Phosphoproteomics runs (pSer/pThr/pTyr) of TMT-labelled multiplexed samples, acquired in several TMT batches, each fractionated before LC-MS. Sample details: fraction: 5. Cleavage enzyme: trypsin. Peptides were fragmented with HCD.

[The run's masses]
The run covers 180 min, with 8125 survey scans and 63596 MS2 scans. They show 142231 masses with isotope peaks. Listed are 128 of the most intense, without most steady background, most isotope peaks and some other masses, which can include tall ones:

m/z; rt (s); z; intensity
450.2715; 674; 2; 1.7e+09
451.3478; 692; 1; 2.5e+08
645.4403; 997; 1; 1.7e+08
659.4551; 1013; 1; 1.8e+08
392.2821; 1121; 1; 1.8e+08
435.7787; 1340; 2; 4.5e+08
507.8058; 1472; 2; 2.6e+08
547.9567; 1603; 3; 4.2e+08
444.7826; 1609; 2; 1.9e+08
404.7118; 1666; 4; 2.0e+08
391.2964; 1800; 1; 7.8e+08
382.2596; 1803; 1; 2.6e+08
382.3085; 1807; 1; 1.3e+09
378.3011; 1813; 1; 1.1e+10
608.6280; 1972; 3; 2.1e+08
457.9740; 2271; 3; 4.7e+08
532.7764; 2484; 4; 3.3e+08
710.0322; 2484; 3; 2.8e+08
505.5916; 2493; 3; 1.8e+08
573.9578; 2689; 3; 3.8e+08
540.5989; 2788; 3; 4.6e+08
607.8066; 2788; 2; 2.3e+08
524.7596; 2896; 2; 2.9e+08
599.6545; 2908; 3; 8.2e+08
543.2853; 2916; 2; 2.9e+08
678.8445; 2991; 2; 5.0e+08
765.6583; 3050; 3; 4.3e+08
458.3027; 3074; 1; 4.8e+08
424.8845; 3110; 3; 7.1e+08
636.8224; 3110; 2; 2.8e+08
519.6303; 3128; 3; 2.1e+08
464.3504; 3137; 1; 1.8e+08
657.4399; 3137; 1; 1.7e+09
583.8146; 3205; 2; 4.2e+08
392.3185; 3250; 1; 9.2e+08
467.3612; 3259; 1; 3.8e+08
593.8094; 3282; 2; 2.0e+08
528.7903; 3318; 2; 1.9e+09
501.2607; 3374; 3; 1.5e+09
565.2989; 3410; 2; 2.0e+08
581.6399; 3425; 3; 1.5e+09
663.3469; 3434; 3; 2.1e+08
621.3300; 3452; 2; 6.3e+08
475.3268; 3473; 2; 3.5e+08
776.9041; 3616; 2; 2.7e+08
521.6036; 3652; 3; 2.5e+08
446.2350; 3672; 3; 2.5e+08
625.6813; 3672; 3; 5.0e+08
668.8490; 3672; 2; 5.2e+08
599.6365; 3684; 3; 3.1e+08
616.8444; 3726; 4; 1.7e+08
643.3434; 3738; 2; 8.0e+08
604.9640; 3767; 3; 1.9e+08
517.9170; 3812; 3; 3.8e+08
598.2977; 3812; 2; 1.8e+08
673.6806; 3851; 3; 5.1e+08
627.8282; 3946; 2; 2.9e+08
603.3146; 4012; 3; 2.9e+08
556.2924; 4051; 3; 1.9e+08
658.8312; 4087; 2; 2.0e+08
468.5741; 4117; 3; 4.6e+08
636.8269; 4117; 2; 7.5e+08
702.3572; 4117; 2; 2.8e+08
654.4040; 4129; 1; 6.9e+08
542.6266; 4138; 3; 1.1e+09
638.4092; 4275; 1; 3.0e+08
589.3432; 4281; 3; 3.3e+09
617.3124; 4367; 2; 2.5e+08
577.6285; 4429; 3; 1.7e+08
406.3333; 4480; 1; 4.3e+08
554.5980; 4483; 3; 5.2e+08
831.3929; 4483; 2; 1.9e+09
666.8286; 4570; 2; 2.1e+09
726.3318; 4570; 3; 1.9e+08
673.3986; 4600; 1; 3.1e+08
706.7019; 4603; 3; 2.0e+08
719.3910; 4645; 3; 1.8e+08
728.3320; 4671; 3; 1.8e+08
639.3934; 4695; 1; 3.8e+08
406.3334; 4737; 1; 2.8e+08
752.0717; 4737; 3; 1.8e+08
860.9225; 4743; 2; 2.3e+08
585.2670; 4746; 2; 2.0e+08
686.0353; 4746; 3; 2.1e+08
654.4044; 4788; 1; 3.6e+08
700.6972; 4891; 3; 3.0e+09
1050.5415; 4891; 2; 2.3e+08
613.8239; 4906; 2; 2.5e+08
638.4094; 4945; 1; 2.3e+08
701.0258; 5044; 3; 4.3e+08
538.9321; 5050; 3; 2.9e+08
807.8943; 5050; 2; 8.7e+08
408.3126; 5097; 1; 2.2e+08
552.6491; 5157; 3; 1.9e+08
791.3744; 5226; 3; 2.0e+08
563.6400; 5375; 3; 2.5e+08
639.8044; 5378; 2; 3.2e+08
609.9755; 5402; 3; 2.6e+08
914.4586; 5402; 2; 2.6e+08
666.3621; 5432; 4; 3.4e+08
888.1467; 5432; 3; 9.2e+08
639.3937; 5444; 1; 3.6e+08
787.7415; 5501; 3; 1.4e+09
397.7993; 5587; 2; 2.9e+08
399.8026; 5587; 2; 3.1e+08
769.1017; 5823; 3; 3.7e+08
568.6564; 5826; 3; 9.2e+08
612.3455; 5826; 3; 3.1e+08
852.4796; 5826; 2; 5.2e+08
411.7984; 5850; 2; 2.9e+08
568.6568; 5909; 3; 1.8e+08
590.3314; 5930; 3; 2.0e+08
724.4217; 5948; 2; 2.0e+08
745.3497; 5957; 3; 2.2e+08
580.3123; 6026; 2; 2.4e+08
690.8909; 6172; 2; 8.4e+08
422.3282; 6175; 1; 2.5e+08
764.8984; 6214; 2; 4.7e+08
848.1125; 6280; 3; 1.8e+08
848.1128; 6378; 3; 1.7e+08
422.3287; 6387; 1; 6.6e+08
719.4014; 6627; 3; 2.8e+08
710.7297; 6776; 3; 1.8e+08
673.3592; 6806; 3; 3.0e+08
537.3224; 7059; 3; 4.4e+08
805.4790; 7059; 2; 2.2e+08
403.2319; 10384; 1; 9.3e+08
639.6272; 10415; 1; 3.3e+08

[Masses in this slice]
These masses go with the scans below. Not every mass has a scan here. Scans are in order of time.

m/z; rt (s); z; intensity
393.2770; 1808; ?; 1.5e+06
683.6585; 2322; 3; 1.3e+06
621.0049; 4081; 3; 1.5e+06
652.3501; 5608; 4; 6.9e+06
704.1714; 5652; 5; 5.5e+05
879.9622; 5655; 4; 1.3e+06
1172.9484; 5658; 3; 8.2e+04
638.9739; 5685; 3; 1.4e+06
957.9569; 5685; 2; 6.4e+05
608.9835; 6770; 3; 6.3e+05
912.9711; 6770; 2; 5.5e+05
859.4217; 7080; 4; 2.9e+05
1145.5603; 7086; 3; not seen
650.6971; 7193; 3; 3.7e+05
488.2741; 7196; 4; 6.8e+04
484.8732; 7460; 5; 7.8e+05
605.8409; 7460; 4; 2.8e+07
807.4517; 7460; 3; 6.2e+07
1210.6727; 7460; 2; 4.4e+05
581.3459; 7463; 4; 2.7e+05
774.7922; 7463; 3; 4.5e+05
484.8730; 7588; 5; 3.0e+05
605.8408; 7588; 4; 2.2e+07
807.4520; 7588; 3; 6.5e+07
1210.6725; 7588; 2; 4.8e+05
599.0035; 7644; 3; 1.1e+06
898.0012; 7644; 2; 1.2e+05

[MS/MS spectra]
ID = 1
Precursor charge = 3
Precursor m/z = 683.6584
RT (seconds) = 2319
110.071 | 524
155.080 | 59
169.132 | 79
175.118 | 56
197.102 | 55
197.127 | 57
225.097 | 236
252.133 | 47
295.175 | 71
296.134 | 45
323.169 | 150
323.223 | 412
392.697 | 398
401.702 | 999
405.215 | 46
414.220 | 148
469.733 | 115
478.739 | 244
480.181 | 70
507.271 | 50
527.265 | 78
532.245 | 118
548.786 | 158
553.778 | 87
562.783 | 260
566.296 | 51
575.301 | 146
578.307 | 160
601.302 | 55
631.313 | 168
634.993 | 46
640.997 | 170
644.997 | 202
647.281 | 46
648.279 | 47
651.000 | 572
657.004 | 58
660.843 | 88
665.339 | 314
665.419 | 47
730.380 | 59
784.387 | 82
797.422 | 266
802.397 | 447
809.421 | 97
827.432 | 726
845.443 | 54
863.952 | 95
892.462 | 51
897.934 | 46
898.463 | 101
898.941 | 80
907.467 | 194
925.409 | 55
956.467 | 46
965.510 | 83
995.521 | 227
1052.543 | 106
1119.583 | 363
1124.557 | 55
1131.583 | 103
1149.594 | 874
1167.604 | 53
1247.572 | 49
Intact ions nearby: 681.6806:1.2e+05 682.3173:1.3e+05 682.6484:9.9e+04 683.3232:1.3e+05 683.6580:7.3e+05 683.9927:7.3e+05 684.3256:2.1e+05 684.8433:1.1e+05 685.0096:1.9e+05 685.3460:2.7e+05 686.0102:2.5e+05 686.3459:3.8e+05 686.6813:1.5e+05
Peak identities: 175.118 [y1+] | 925.409 [y8+] | 1247.572 [y12+] | 802.397 [b5+] | 401.702 [b5++] | 956.467 [b7+] | 478.739 [b7++] | 527.265 [b8++] | 1124.557 [b9+] | 562.783 [b9++] | 660.843 [b11++] | 532.245 [y5-H3PO4+] | 631.313 [y6-H3PO4+] | 730.380 [y7-H3PO4+] | 827.432 [y8-H3PO4+] | 414.220 [y8-H3PO4++] | 898.463 [y9-H3PO4+] | 995.521 [y10-H3PO4+] | 1052.543 [y11-H3PO4+] | 1149.594 [y12-H3PO4+] | 575.301 [y12-H3PO4++] | 784.387 [b5-H2O+] | 392.697 [b5-H2O++] | 469.733 [b7-H2O++] | 553.778 [b9-H2O++] | 651.000 [parent-H3PO4+++] | 155.080 [int PG] | 169.132 [int PV-CO] | 197.127 [int PV] | 252.133 [int PGP] | 323.169 [int PGPA] | 480.181 [int VVNS[Phospho]] | 110.071 [imm H]
Interpretation: [TMTpro]-HSASDPGPAPVVNS[Phospho]SSR, uncertain, 40%; or [TMTpro]-HSASDPGPAPVVNSS[Phospho]SR, outside chance, 30%; or [TMTpro]-HSASDPGPAPVVNSSS[Phospho]R, outside chance, 25%

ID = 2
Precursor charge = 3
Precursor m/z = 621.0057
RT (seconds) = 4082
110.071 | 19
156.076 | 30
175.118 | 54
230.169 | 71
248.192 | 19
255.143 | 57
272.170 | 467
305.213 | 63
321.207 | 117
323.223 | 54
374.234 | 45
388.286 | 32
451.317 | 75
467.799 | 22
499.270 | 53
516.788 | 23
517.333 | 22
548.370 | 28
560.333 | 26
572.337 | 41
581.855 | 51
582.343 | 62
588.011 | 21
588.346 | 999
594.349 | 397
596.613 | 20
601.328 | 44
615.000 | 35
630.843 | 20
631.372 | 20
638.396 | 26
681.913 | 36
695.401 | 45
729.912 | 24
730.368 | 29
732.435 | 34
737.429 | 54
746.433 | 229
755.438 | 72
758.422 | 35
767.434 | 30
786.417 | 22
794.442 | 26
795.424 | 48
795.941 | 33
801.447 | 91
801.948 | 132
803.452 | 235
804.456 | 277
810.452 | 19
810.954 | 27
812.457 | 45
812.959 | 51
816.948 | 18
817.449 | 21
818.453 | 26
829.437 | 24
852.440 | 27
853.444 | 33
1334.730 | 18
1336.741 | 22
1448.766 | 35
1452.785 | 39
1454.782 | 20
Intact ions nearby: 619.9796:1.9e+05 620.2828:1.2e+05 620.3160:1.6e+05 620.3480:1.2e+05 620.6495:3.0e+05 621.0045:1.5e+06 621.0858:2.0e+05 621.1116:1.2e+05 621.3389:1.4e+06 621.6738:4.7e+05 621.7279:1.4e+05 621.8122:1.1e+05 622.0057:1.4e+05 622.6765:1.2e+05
Peak identities: 175.118 [y1+] | 272.170 [y2+] | 601.328 [y5+] | 730.368 [y6+] | 829.437 [y7+] | 631.372 [y8++] | 695.401 [y9++] | 516.788 [b3++] | 630.843 [b5++] | 795.424 [b8++] | 255.143 [y2-NH3+] | 467.799 [b3-H3PO4++] | 517.333 [b4-H3PO4++] | 581.855 [b5-H3PO4++] | 638.396 [b6-H3PO4++] | 681.913 [b7-H3PO4++] | 746.433 [b8-H3PO4++] | 786.417 [b8-H2O++] | 588.346 [parent-H3PO4+++] | 615.000 [parent-H2O+++] | 305.213 [cleaved tag]
Interpretation: [TMTpro]-S[Phospho]QK[TMTpro]VELSEPR, secure, 99%

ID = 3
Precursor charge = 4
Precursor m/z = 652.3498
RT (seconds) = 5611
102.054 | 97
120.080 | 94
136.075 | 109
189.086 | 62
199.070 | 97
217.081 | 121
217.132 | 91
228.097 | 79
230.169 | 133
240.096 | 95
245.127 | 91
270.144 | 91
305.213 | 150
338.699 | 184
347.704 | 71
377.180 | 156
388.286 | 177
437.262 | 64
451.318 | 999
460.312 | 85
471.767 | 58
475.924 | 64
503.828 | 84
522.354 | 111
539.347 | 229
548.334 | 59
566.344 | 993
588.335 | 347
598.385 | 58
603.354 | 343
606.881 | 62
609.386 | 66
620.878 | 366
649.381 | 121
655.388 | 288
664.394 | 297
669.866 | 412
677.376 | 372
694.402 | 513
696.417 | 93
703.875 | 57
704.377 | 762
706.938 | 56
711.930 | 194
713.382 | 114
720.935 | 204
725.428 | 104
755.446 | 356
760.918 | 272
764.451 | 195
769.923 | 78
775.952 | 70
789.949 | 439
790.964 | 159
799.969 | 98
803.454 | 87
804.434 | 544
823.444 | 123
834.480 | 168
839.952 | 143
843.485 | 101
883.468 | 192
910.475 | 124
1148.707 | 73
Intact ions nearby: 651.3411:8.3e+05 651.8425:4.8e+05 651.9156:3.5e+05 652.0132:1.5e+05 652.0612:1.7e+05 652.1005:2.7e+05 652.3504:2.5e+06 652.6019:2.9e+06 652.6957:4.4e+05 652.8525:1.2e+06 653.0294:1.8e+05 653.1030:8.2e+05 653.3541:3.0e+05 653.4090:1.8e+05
Peak identities: 451.318 [y1+] | 566.344 [y2+] | 694.402 [y3+] | 347.704 [y3++] | 823.444 [y4+] | 910.475 [y5+] | 588.335 [b5++] | 669.866 [b6++] | 713.382 [b7++] | 769.923 [b8++] | 548.334 [y2-H2O+] | 677.376 [y3-NH3+] | 338.699 [y3-H2O++] | 460.312 [b3-H3PO4++] | 503.828 [b4-H3PO4++] | 539.347 [b5-H3PO4++] | 620.878 [b6-H3PO4++] | 664.394 [b7-H3PO4++] | 704.377 [b7-H2O++] | 720.935 [b8-H3PO4++] | 760.918 [b8-H2O++] | 764.451 [b9-H3PO4++] | 804.434 [b9-H2O++] | 799.969 [b10-H3PO4++] | 839.952 [b10-H2O++] | 843.485 [b11-H3PO4++] | 883.468 [b11-H2O++] | 189.086 [int SE-CO] | 199.070 [int SE-H2O] | 217.081 [int SE] | 102.054 [imm E] | 136.075 [imm Y] | 305.213 [cleaved tag]
Interpretation: [TMTpro]-K[TMTpro]LS[Phospho]SAYSLSASEQDK[TMTpro], probable, 90%; or [TMTpro]-K[TMTpro]LSS[Phospho]AYSLSASEQDK[TMTpro], outside chance, 5%

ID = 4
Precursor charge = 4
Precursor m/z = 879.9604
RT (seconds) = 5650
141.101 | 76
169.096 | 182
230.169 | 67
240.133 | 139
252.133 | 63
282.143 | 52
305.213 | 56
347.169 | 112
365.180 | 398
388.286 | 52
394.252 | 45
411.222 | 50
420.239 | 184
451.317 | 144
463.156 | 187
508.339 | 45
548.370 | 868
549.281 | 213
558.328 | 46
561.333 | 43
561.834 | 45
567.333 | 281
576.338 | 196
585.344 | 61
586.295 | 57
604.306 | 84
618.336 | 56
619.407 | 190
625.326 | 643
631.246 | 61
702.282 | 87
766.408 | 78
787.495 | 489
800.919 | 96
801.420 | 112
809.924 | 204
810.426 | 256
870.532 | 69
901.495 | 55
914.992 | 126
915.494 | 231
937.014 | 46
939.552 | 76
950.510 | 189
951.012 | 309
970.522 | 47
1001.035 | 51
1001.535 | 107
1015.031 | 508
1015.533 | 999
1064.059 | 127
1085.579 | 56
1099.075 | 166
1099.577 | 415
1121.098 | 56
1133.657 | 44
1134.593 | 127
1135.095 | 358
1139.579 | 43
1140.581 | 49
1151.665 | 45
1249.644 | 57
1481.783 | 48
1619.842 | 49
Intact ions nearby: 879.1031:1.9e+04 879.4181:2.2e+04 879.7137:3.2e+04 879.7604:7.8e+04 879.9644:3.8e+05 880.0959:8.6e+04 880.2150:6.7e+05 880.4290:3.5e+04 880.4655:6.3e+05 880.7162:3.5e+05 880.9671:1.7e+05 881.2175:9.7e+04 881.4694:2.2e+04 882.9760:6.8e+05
Peak identities: 451.317 [y1+] | 548.370 [y2+] | 619.407 [y3+] | 787.495 [y5+] | 394.252 [y5++] | 1249.644 [y9+] | 625.326 [y9++] | 420.239 [b1+] | 549.281 [b2+] | 970.522 [b6+] | 618.336 [b9++] | 766.408 [b13++] | 809.924 [b14++] | 914.992 [b16++] | 950.510 [b17++] | 1015.031 [b18++] | 1099.075 [b20++] | 1134.593 [b21++] | 870.532 [y6-H3PO4+] | 1151.665 [y9-H3PO4+] | 576.338 [y9-H3PO4++] | 800.919 [b14-H2O++] | 141.101 [int PA-CO] | 169.096 [int PA] | 240.133 [int APA] | 282.143 [int PPS] | 411.222 [int PLAE] | 463.156 [int PPST[Phospho]] | 631.246 [int PPST[Phospho]PA] | 305.213 [cleaved tag] | 801.420 [b14-H2O++ isotope] | 810.426 [b14++ isotope] | 915.494 [b16++ isotope] | 951.012 [b17++ isotope] | 1015.533 [b18++ isotope] | 1099.577 [b20++ isotope]
Interpretation: [TMTpro]-DEPPARPPAPAGASPLAEPAAPPST[Phospho]PAAPK[TMTpro], probable, 85%; or [TMTpro]-DEPPARPPAPAGASPLAEPAAPPS[Phospho]TPAAPK[TMTpro], outside chance, 10%

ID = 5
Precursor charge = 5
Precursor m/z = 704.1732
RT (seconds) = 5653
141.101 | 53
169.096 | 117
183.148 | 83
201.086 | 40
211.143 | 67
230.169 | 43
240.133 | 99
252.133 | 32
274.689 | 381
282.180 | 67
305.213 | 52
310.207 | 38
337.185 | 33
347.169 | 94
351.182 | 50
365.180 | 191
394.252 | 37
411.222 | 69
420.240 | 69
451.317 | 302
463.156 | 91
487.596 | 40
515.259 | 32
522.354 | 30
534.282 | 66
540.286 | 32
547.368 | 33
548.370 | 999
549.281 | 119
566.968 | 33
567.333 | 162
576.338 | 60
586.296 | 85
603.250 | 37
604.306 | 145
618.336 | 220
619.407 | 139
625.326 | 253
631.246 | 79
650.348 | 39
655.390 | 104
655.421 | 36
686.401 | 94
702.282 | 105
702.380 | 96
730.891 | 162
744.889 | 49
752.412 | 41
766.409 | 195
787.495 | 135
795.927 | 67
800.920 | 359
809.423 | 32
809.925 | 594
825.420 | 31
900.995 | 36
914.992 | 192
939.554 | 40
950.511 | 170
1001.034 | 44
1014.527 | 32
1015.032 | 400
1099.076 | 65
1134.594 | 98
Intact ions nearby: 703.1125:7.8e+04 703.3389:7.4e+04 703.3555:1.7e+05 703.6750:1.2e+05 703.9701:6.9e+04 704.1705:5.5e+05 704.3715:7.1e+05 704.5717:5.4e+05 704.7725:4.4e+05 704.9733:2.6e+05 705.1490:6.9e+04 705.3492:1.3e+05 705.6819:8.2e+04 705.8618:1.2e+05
The same neutral mass as scan 4, in a different charge state and at about the same time. The peaks in common include that scan's b20++, b21++, y1+, y2+, y3+, y5+, y5++ and y9++.
Peak identities: 451.317 [y1+] | 548.370 [y2+] | 274.689 [y2++] | 619.407 [y3+] | 310.207 [y3++] | 787.495 [y5+] | 394.252 [y5++] | 625.326 [y9++] | 744.889 [y12++] | 420.240 [b1+] | 549.281 [b2+] | 618.336 [b9++] | 702.380 [b11++] | 730.891 [b12++] | 766.409 [b13++] | 809.925 [b14++] | 914.992 [b16++] | 950.511 [b17++] | 1015.032 [b18++] | 1099.076 [b20++] | 1134.594 [b21++] | 576.338 [y9-H3PO4++] | 800.920 [b14-H2O++] | 141.101 [int PA-CO] | 169.096 [int PA] | 183.148 [int PL-CO] | 201.086 [int AE] | 211.143 [int PL] | 240.133 [int APA] | 282.180 [int PLA] | 337.185 [int PAPA] | 411.222 [int PLAE] | 463.156 [int PPST[Phospho]] | 631.246 [int PPST[Phospho]PA] | 305.213 [cleaved tag]
Interpretation: [TMTpro]-DEPPARPPAPAGASPLAEPAAPPST[Phospho]PAAPK[TMTpro], favoured, 80%; or [TMTpro]-DEPPARPPAPAGASPLAEPAAPPS[Phospho]TPAAPK[TMTpro], outside chance, 20%

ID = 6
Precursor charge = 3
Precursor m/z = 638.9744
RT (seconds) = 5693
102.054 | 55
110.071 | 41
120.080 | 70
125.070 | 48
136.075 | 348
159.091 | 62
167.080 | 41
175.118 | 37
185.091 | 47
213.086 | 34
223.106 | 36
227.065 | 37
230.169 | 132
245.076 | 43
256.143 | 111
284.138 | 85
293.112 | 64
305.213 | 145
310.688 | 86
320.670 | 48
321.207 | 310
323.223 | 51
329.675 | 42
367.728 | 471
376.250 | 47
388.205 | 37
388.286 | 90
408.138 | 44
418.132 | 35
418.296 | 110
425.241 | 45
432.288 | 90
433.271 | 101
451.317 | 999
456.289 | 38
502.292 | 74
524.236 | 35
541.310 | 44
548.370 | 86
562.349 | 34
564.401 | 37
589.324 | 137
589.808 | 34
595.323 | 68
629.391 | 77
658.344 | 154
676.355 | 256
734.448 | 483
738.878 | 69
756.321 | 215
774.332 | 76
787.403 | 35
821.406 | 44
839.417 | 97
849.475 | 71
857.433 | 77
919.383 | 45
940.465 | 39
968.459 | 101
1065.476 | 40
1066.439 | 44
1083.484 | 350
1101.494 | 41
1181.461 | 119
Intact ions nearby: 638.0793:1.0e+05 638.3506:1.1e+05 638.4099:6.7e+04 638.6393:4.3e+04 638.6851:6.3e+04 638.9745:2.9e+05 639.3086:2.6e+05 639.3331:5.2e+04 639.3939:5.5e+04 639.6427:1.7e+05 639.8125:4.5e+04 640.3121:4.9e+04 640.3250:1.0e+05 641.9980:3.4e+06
Peak identities: 451.317 [y1+] | 734.448 [y3+] | 367.728 [y3++] | 849.475 [y4+] | 425.241 [y4++] | 433.271 [b1+] | 774.332 [b4+] | 1066.439 [b6+] | 1181.461 [b7+] | 310.688 [y2-NH3++] | 502.292 [b2-H3PO4+] | 589.324 [b3-H3PO4+] | 676.355 [b4-H3PO4+] | 756.321 [b4-H2O+] | 839.417 [b5-H3PO4+] | 919.383 [b5-H2O+] | 968.459 [b6-H3PO4+] | 1083.484 [b7-H3PO4+] | 185.091 [int DP-CO] | 213.086 [int DP] | 227.065 [int ED-H2O] | 245.076 [int ED] | 256.143 [int PW-CO] | 284.138 [int PW] | 293.112 [int YE] | 408.138 [int YED] | 102.054 [imm E] | 136.075 [imm Y] | 159.091 [imm W] | 305.213 [cleaved tag]
Interpretation: [TMTpro]-QS[Phospho]SSYEDPWK[TMTpro], probable, 90%; or [TMTpro]-QSS[Phospho]SYEDPWK[TMTpro], outside chance, 10%

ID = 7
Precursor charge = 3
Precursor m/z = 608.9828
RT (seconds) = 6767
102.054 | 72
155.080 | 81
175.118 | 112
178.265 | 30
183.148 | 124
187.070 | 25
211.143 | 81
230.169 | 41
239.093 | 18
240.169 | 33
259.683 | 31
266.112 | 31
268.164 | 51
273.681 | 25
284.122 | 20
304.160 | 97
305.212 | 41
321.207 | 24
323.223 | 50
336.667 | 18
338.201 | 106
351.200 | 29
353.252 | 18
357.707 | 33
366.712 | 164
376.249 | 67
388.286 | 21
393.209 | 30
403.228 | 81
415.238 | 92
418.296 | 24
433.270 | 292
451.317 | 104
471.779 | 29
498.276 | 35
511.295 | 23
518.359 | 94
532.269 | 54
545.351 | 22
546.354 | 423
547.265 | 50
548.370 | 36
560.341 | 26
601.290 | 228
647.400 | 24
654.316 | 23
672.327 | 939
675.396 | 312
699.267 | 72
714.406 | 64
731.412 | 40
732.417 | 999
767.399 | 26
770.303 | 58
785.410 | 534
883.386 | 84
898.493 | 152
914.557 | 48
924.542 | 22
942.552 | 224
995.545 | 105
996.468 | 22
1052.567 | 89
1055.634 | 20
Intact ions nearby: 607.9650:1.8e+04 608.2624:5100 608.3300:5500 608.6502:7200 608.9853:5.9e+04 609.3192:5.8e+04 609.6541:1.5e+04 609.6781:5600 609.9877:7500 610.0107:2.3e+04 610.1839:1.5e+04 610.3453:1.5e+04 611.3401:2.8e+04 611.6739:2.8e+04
Peak identities: 175.118 [y1+] | 304.160 [y2+] | 403.228 [y3+] | 532.269 [y4+] | 699.267 [y5+] | 770.303 [y6+] | 883.386 [y7+] | 996.468 [y8+] | 547.265 [y9++] | 376.249 [b1+] | 433.270 [b2+] | 546.354 [b3+] | 675.396 [b4+] | 732.417 [b5+] | 942.552 [b7+] | 1055.634 [b8+] | 601.290 [y5-H3PO4+] | 672.327 [y6-H3PO4+] | 336.667 [y6-H3PO4++] | 785.410 [y7-H3PO4+] | 393.209 [y7-H3PO4++] | 898.493 [y8-H3PO4+] | 995.545 [y9-H3PO4+] | 498.276 [y9-H3PO4++] | 1052.567 [y10-H3PO4+] | 714.406 [b5-H2O+] | 924.542 [b7-H2O+] | 518.359 [a3+] | 647.400 [a4+] | 914.557 [a7+] | 155.080 [int GP] | 183.148 [int PL-CO] | 187.070 [int EG] | 211.143 [int PL] | 266.112 [int EGP-H2O] | 268.164 [int GPL] | 284.122 [int EGP] | 102.054 [imm E] | 305.212 [cleaved tag]
Interpretation: [TMTpro]-AGIEGPLLAS[Phospho]EVER, secure, 99%

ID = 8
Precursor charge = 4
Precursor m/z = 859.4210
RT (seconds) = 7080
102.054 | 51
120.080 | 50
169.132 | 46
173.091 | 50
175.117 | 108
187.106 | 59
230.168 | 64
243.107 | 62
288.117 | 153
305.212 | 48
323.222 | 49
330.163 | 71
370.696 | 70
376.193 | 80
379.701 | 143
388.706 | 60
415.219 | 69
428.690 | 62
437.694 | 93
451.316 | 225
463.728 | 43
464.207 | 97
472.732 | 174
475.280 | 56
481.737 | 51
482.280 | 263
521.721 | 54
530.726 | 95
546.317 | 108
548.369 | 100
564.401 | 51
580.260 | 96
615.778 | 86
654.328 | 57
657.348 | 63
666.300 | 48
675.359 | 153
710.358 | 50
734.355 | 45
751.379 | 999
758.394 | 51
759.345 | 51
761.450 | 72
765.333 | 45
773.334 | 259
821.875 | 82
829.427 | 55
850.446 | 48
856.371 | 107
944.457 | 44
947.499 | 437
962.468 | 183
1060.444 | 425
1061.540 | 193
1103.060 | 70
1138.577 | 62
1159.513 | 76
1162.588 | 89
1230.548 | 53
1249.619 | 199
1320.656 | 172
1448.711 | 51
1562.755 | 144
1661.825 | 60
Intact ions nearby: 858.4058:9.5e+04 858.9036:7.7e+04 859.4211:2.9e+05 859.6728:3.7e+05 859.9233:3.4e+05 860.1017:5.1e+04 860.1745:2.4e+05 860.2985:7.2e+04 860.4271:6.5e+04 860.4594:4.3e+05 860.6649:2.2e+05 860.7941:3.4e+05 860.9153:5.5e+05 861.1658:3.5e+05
Peak identities: 175.117 [y1+] | 482.280 [y4+] | 654.328 [y6+] | 751.379 [y7+] | 376.193 [y7++] | 850.446 [y8+] | 947.499 [y9+] | 1061.540 [y10+] | 1162.588 [y11+] | 1249.619 [y12+] | 1320.656 [y13+] | 1448.711 [y14+] | 1562.755 [y15+] | 1661.825 [y16+] | 1103.060 [y21++] | 1138.577 [y22++] | 773.334 [b4+] | 1060.444 [b7+] | 1159.513 [b8+] | 1230.548 [b9+] | 734.355 [y7-NH3+] | 475.280 [b2-H3PO4+] | 546.317 [b3-H3PO4+] | 675.359 [b4-H3PO4+] | 856.371 [b5-H2O+] | 962.468 [b7-H3PO4+] | 173.091 [int TA] | 243.107 [int NQ] | 288.117 [int TAD] | 330.163 [int SEL] | 102.054 [imm E] | 305.212 [cleaved tag]
Interpretation: [TMTpro]-TS[Phospho]AETADVATSELLVNQASTNPVPGDGLHR, uncertain, 55%; or [TMTpro]-T[Phospho]SAETADVATSELLVNQASTNPVPGDGLHR, uncertain, 40%

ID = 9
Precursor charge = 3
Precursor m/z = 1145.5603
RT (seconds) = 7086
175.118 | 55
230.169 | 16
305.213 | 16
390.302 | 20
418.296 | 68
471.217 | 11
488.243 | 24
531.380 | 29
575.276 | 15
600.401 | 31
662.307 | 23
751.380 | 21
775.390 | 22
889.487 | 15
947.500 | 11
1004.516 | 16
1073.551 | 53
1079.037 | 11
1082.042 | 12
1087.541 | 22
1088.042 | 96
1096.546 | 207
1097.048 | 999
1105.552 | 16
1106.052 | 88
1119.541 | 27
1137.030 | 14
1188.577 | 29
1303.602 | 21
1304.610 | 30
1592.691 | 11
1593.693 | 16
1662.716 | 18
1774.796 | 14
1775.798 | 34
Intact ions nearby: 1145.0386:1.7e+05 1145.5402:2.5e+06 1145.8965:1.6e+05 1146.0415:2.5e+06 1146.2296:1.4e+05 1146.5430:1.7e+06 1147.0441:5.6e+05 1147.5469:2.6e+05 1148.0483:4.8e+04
Peak identities: 175.118 [y1+] | 751.380 [y7+] | 947.500 [y9+] | 305.213 [cleaved tag]
Interpretation: [TMTpro]-TS[Phospho]AETADVATSELLVNQASTNPVPGDGLHR, outside chance, 15%; or [TMTpro]-TSAETADVATSELLVNQAS[Phospho]TNPVPGDGLHR, outside chance, 10%; or [TMTpro]-TSAET[Phospho]ADVATSELLVNQASTNPVPGDGLHR, outside chance, 10%; or [TMTpro]-TSAETADVATS[Phospho]ELLVNQASTNPVPGDGLHR, outside chance, 10%

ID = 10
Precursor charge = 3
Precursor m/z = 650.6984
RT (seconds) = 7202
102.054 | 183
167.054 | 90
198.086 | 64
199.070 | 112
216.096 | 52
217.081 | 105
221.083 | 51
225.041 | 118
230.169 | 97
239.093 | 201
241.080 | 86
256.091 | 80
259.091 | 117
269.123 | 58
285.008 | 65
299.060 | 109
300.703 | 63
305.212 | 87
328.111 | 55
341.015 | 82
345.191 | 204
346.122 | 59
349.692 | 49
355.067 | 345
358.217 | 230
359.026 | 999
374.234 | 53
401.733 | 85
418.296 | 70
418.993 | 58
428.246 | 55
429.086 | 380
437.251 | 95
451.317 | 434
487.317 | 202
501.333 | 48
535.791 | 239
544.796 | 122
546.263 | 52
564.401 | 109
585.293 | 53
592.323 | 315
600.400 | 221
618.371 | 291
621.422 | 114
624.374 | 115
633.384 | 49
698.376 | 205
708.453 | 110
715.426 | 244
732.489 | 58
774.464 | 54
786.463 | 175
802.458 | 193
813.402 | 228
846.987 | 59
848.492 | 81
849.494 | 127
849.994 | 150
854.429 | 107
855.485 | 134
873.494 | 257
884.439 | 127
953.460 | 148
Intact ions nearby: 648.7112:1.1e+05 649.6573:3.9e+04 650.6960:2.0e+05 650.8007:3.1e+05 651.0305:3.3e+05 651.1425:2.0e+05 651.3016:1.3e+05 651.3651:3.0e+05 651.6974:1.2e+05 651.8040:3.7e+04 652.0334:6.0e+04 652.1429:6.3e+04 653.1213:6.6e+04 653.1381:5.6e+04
Peak identities: 451.317 [y1+] | 564.401 [y2+] | 621.422 [y3+] | 708.453 [y4+] | 418.296 [b1+] | 698.376 [b3+] | 501.333 [b2-H3PO4+] | 600.400 [b3-H3PO4+] | 774.464 [b5-H3PO4+] | 854.429 [b5-H2O+] | 102.054 [imm E] | 305.212 [cleaved tag]
Interpretation: [TMTpro]-LT[Phospho]VSSLQESGLK[TMTpro], secure, 98%

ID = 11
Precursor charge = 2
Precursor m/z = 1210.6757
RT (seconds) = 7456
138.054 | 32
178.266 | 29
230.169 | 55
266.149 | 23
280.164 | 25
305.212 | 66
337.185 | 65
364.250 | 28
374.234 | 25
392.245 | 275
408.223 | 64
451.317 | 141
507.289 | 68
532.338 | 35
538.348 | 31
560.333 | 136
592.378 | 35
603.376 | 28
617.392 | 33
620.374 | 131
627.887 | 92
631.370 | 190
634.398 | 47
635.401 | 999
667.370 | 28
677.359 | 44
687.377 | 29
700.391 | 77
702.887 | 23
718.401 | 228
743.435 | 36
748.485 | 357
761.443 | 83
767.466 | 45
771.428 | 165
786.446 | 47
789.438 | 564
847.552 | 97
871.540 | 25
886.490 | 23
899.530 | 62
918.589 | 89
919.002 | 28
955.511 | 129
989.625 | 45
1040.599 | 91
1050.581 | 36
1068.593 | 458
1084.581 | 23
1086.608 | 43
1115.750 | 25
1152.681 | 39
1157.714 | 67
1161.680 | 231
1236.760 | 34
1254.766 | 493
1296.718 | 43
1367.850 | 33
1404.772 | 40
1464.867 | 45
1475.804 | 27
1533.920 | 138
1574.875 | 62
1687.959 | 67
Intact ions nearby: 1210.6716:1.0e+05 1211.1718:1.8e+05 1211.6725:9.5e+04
Peak identities: 451.317 [y1+] | 538.348 [y2+] | 635.401 [y3+] | 748.485 [y4+] | 847.552 [y5+] | 918.589 [y6+] | 989.625 [y7+] | 1157.714 [y9+] | 1254.766 [y10+] | 627.887 [y10++] | 1367.850 [y11+] | 392.245 [b1+] | 560.333 [b3+] | 631.370 [b4+] | 718.401 [b5+] | 789.438 [b6+] | 886.490 [b7+] | 617.392 [y3-H2O+] | 1236.760 [y10-H2O+] | 1533.920 [y13-H3PO4+] | 767.466 [y13-H3PO4++] | 700.391 [b5-H2O+] | 771.428 [b6-H2O+] | 955.511 [b8-H3PO4+] | 1068.593 [b9-H3PO4+] | 1404.772 [b13-H3PO4+] | 1475.804 [b14-H3PO4+] | 1574.875 [b15-H3PO4+] | 1687.959 [b16-H3PO4+] | 364.250 [a1+] | 532.338 [a3+] | 603.376 [a4+] | 761.443 [a6+] | 1161.680 [parent-H3PO4++] | 266.149 [int PPA] | 337.185 [int PPAA] | 408.223 [int PPAAA] | 507.289 [int PPAAAV] | 305.212 [cleaved tag]
Interpretation: [TMTpro]-SPAASAPS[Phospho]LPPAAAVLPSK[TMTpro], secure, 99%

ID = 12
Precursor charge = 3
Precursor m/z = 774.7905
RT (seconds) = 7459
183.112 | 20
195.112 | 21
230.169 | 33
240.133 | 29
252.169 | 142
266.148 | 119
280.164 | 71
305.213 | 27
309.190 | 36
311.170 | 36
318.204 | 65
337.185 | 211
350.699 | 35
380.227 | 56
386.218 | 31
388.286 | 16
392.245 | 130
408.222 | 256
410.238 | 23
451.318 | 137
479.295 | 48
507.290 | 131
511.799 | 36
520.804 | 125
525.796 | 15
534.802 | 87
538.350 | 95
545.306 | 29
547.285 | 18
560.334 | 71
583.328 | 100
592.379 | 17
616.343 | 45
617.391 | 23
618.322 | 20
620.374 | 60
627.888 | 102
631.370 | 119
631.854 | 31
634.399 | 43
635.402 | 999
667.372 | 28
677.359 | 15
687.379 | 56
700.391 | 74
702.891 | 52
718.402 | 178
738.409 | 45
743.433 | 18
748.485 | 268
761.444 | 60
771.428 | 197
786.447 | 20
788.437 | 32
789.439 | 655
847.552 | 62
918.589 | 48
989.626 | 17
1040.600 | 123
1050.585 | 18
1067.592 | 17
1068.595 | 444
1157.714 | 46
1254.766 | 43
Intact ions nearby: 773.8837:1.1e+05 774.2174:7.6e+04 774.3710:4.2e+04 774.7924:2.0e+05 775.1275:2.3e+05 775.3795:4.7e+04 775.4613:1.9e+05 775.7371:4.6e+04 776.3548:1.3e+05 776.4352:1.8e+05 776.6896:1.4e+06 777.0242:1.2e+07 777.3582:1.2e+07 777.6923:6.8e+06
Relative to scan 11, this peptide measures about 97.99 Da lighter. Recurring here: that scan's y3+, y4+, y5+, y6+, y7+, y9+, y10+ and y10++.
Peak identities: 451.318 [y1+] | 538.350 [y2+] | 635.402 [y3+] | 318.204 [y3++] | 748.485 [y4+] | 847.552 [y5+] | 918.589 [y6+] | 989.626 [y7+] | 1157.714 [y9+] | 1254.766 [y10+] | 627.888 [y10++] | 392.245 [b1+] | 560.334 [b3+] | 631.370 [b4+] | 718.402 [b5+] | 789.439 [b6+] | 1068.595 [b9+] | 617.391 [y3-H2O+] | 700.391 [b5-H2O+] | 771.428 [b6-H2O+] | 1050.585 [b9-H2O+] | 761.444 [a6+] | 1040.600 [a9+] | 183.112 [int S[Dehydrated]L] | 195.112 [int PP] | 240.133 [int PAA] | 266.148 [int PPA] | 280.164 [int PS[Dehydrated]L] | 311.170 [int PAAA] | 337.185 [int PPAA] | 408.222 [int PPAAA] | 410.238 [int PAAAV] | 507.290 [int PPAAAV] | 545.306 [int PS[Dehydrated]LPPA] | 305.213 [cleaved tag]
Interpretation: [TMTpro]-SPAASAPS[Dehydrated]LPPAAAVLPSK[TMTpro], probable, 85%

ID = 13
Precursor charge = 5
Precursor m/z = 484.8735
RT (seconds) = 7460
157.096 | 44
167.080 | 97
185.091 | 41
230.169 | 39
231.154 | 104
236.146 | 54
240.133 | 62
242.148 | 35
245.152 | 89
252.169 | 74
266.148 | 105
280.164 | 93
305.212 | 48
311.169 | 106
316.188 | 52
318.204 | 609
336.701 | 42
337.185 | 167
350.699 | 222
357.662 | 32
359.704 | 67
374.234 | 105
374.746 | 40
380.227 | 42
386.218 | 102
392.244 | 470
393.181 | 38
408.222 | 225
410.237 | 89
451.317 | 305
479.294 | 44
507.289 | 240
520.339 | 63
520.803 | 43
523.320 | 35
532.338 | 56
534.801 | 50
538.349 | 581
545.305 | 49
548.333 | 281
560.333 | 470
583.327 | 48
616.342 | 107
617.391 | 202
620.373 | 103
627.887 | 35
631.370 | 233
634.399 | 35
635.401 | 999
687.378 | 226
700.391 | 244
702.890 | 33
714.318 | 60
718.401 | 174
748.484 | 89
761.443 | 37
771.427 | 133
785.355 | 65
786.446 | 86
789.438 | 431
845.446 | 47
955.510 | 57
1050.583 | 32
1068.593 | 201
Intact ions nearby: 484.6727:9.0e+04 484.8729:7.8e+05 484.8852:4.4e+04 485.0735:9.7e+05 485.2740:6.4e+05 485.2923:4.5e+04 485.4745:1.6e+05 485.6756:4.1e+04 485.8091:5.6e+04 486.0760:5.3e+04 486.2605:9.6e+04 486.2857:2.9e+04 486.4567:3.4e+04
The same neutral mass as scan 11, in a different charge state and at about the same time. Recurring here: scan 11's b4+, b5+, b6+, y1+, y2+, y3+, y4+ and y10++.
Peak identities: 451.317 [y1+] | 538.349 [y2+] | 635.401 [y3+] | 318.204 [y3++] | 748.484 [y4+] | 374.746 [y4++] | 627.887 [y10++] | 392.244 [b1+] | 560.333 [b3+] | 631.370 [b4+] | 718.401 [b5+] | 789.438 [b6+] | 520.339 [y2-H2O+] | 617.391 [y3-H2O+] | 700.391 [b5-H2O+] | 771.427 [b6-H2O+] | 955.510 [b8-H3PO4+] | 1068.593 [b9-H3PO4+] | 532.338 [a3+] | 761.443 [a6+] | 157.096 [int PS-CO] | 167.080 [int PS-H2O] | 185.091 [int PS] | 240.133 [int PAA] | 242.148 [int AAV] | 266.148 [int PPA] | 311.169 [int PAAA] | 337.185 [int PPAA] | 408.222 [int PPAAA] | 410.237 [int PAAAV] | 507.289 [int PPAAAV] | 523.320 [int PAAAVL] | 305.212 [cleaved tag]
Interpretation: [TMTpro]-SPAASAPS[Phospho]LPPAAAVLPSK[TMTpro], secure, 98%

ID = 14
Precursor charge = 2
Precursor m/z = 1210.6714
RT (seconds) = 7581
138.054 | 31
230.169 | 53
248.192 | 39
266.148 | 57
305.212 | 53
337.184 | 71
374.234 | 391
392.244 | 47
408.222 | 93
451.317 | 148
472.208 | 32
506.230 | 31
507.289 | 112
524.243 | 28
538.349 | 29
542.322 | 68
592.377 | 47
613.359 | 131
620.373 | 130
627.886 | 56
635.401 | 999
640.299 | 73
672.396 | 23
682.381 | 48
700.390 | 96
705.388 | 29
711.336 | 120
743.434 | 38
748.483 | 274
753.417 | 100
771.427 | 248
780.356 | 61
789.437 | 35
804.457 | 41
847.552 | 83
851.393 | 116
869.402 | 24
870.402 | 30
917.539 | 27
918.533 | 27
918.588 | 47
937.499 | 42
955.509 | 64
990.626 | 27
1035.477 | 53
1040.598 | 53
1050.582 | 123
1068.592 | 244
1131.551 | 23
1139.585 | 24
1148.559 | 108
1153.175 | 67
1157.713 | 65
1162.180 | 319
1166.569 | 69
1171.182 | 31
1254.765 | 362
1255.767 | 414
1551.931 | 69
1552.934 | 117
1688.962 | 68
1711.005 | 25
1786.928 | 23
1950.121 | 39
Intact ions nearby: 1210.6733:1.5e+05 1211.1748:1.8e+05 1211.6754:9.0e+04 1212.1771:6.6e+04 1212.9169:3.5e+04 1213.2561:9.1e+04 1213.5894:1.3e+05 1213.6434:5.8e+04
Same neutral mass as scan 13, in a different charge state, but 2 min later. A modification may sit on another residue here, which would move the fragments between the two sites. Recurring here: scan 13's y1+, y2+, y3+, y4+ and y10++.
Peak identities: 451.317 [y1+] | 538.349 [y2+] | 635.401 [y3+] | 748.483 [y4+] | 847.552 [y5+] | 918.588 [y6+] | 1157.713 [y9+] | 1254.765 [y10+] | 627.886 [y10++] | 1551.931 [y13+] | 472.208 [b1+] | 640.299 [b3+] | 711.336 [b4+] | 869.402 [b6+] | 1166.569 [b9+] | 917.539 [y17-H2O++] | 542.322 [b3-H3PO4+] | 613.359 [b4-H3PO4+] | 700.390 [b5-H3PO4+] | 780.356 [b5-H2O+] | 771.427 [b6-H3PO4+] | 851.393 [b6-H2O+] | 955.509 [b8-H3PO4+] | 1035.477 [b8-H2O+] | 1068.592 [b9-H3PO4+] | 1148.559 [b9-H2O+] | 266.148 [int PPA] | 337.184 [int PPAA] | 408.222 [int PPAAA] | 507.289 [int PPAAAV] | 305.212 [cleaved tag] | 1255.767 [y10+ isotope] | 1552.934 [y13+ isotope]
Interpretation: [TMTpro]-S[Phospho]PAASAPSLPPAAAVLPSK[TMTpro], secure, 98%

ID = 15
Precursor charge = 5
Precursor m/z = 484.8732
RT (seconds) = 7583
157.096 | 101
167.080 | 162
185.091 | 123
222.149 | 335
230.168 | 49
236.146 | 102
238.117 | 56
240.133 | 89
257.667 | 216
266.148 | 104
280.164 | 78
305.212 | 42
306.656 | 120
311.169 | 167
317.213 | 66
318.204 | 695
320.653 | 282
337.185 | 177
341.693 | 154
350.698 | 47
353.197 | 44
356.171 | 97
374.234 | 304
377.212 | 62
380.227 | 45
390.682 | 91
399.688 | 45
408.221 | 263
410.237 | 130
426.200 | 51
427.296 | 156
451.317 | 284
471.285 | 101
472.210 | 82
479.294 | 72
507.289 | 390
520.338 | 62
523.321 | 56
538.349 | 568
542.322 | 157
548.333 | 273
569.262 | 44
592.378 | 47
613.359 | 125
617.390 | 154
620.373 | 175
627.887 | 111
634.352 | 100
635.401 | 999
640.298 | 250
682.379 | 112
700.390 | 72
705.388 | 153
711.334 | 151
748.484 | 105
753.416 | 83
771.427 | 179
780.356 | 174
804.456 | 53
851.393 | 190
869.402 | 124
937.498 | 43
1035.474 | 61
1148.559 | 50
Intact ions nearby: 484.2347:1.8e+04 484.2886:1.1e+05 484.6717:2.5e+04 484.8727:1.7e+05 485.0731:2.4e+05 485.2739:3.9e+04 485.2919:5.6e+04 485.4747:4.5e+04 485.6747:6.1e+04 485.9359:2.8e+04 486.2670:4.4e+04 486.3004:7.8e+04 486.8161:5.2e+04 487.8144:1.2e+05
Same neutral mass as scan 14, in a different charge state and at about the same time. Recurring here: that scan's b3+, b4+, b6+, y1+, y2+, y3+, y4+ and y10++.
Peak identities: 451.317 [y1+] | 538.349 [y2+] | 635.401 [y3+] | 318.204 [y3++] | 748.484 [y4+] | 627.887 [y10++] | 472.210 [b1+] | 569.262 [b2+] | 640.298 [b3+] | 711.334 [b4+] | 869.402 [b6+] | 520.338 [y2-H2O+] | 617.390 [y3-H2O+] | 471.285 [b2-H3PO4+] | 542.322 [b3-H3PO4+] | 613.359 [b4-H3PO4+] | 700.390 [b5-H3PO4+] | 780.356 [b5-H2O+] | 771.427 [b6-H3PO4+] | 851.393 [b6-H2O+] | 1035.474 [b8-H2O+] | 1148.559 [b9-H2O+] | 157.096 [int PS-CO] | 167.080 [int PS-H2O] | 185.091 [int PS] | 240.133 [int PAA] | 266.148 [int PPA] | 311.169 [int PAAA] | 337.185 [int PPAA] | 408.221 [int PPAAA] | 410.237 [int PAAAV] | 507.289 [int PPAAAV] | 523.321 [int PAAAVL] | 305.212 [cleaved tag]
Interpretation: [TMTpro]-S[Phospho]PAASAPSLPPAAAVLPSK[TMTpro], secure, 99%

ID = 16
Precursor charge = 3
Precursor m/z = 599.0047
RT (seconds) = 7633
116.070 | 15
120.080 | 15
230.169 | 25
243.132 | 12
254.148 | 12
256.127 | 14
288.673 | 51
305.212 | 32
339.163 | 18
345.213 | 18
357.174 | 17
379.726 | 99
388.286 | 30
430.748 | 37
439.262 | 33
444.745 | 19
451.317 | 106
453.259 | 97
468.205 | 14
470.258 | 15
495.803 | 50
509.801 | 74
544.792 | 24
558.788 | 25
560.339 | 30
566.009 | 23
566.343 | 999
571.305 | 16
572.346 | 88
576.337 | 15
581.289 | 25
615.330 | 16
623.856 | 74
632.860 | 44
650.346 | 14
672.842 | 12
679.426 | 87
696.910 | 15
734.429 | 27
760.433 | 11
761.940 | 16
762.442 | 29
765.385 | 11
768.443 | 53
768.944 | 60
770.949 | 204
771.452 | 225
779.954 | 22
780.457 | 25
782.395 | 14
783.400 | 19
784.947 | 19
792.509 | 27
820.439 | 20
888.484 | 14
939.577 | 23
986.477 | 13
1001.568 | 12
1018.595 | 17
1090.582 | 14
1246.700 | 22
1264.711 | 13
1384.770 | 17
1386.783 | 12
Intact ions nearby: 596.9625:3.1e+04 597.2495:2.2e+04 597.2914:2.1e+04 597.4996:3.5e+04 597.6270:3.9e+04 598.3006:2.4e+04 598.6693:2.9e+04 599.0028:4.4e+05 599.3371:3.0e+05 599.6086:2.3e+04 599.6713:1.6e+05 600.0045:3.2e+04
Peak identities: 451.317 [y1+] | 566.343 [y2+] | 679.426 [y3+] | 792.509 [y4+] | 939.577 [y5+] | 576.337 [b2+] | 288.673 [b2++] | 345.213 [b3++] | 558.788 [b6++] | 615.330 [b7++] | 672.842 [b8++] | 379.726 [b4-H3PO4++] | 453.259 [b5-H3PO4++] | 1018.595 [b6-H3PO4+] | 509.801 [b6-H3PO4++] | 1246.700 [b8-H3PO4+] | 623.856 [b8-H3PO4++] | 120.080 [imm F] | 305.212 [cleaved tag]
Interpretation: [TMTpro]-RDLS[Phospho]FLLDK[TMTpro], secure, 99%

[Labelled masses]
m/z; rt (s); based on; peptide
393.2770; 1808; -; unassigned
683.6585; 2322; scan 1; [TMTpro]-HSASDPGPAPVVNS[Phospho]SSR (site uncertain)
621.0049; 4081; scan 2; [TMTpro]-S[Phospho]QK[TMTpro]VELSEPR
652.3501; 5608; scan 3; [TMTpro]-K[TMTpro]LS[Phospho]SAYSLSASEQDK[TMTpro] (site uncertain)
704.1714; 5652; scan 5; [TMTpro]-DEPPARPPAPAGASPLAEPAAPPST[Phospho]PAAPK[TMTpro] (site uncertain)
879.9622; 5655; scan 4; [TMTpro]-DEPPARPPAPAGASPLAEPAAPPST[Phospho]PAAPK[TMTpro] (site uncertain)
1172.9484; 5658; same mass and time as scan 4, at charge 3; [TMTpro]-DEPPARPPAPAGASPLAEPAAPPST[Phospho]PAAPK[TMTpro] (site uncertain)
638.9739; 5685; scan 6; [TMTpro]-QS[Phospho]SSYEDPWK[TMTpro] (site uncertain)
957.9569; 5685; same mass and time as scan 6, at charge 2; [TMTpro]-QS[Phospho]SSYEDPWK[TMTpro] (site uncertain)
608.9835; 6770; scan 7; [TMTpro]-AGIEGPLLAS[Phospho]EVER
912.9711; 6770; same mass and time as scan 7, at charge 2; [TMTpro]-AGIEGPLLAS[Phospho]EVER
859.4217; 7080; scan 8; [TMTpro]-TS[Phospho]AETADVATSELLVNQASTNPVPGDGLHR (site uncertain)
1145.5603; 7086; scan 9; [TMTpro]-TS[Phospho]AETADVATSELLVNQASTNPVPGDGLHR (only a guess)
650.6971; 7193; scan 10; [TMTpro]-LT[Phospho]VSSLQESGLK[TMTpro]
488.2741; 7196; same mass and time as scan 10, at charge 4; [TMTpro]-LT[Phospho]VSSLQESGLK[TMTpro]
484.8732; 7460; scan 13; [TMTpro]-SPAASAPS[Phospho]LPPAAAVLPSK[TMTpro]
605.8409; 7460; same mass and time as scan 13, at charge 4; [TMTpro]-SPAASAPS[Phospho]LPPAAAVLPSK[TMTpro]
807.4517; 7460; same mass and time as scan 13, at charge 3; [TMTpro]-SPAASAPS[Phospho]LPPAAAVLPSK[TMTpro]
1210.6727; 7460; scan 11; [TMTpro]-SPAASAPS[Phospho]LPPAAAVLPSK[TMTpro]
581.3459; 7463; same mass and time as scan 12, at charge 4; [TMTpro]-SPAASAPS[Dehydrated]LPPAAAVLPSK[TMTpro]
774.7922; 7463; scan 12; [TMTpro]-SPAASAPS[Dehydrated]LPPAAAVLPSK[TMTpro]
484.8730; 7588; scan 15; [TMTpro]-S[Phospho]PAASAPSLPPAAAVLPSK[TMTpro]
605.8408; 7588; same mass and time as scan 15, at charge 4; [TMTpro]-S[Phospho]PAASAPSLPPAAAVLPSK[TMTpro]
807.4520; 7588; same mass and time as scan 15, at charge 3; [TMTpro]-S[Phospho]PAASAPSLPPAAAVLPSK[TMTpro]
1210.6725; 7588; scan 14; [TMTpro]-S[Phospho]PAASAPSLPPAAAVLPSK[TMTpro]
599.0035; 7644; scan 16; [TMTpro]-RDLS[Phospho]FLLDK[TMTpro]
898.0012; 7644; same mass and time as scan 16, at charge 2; [TMTpro]-RDLS[Phospho]FLLDK[TMTpro]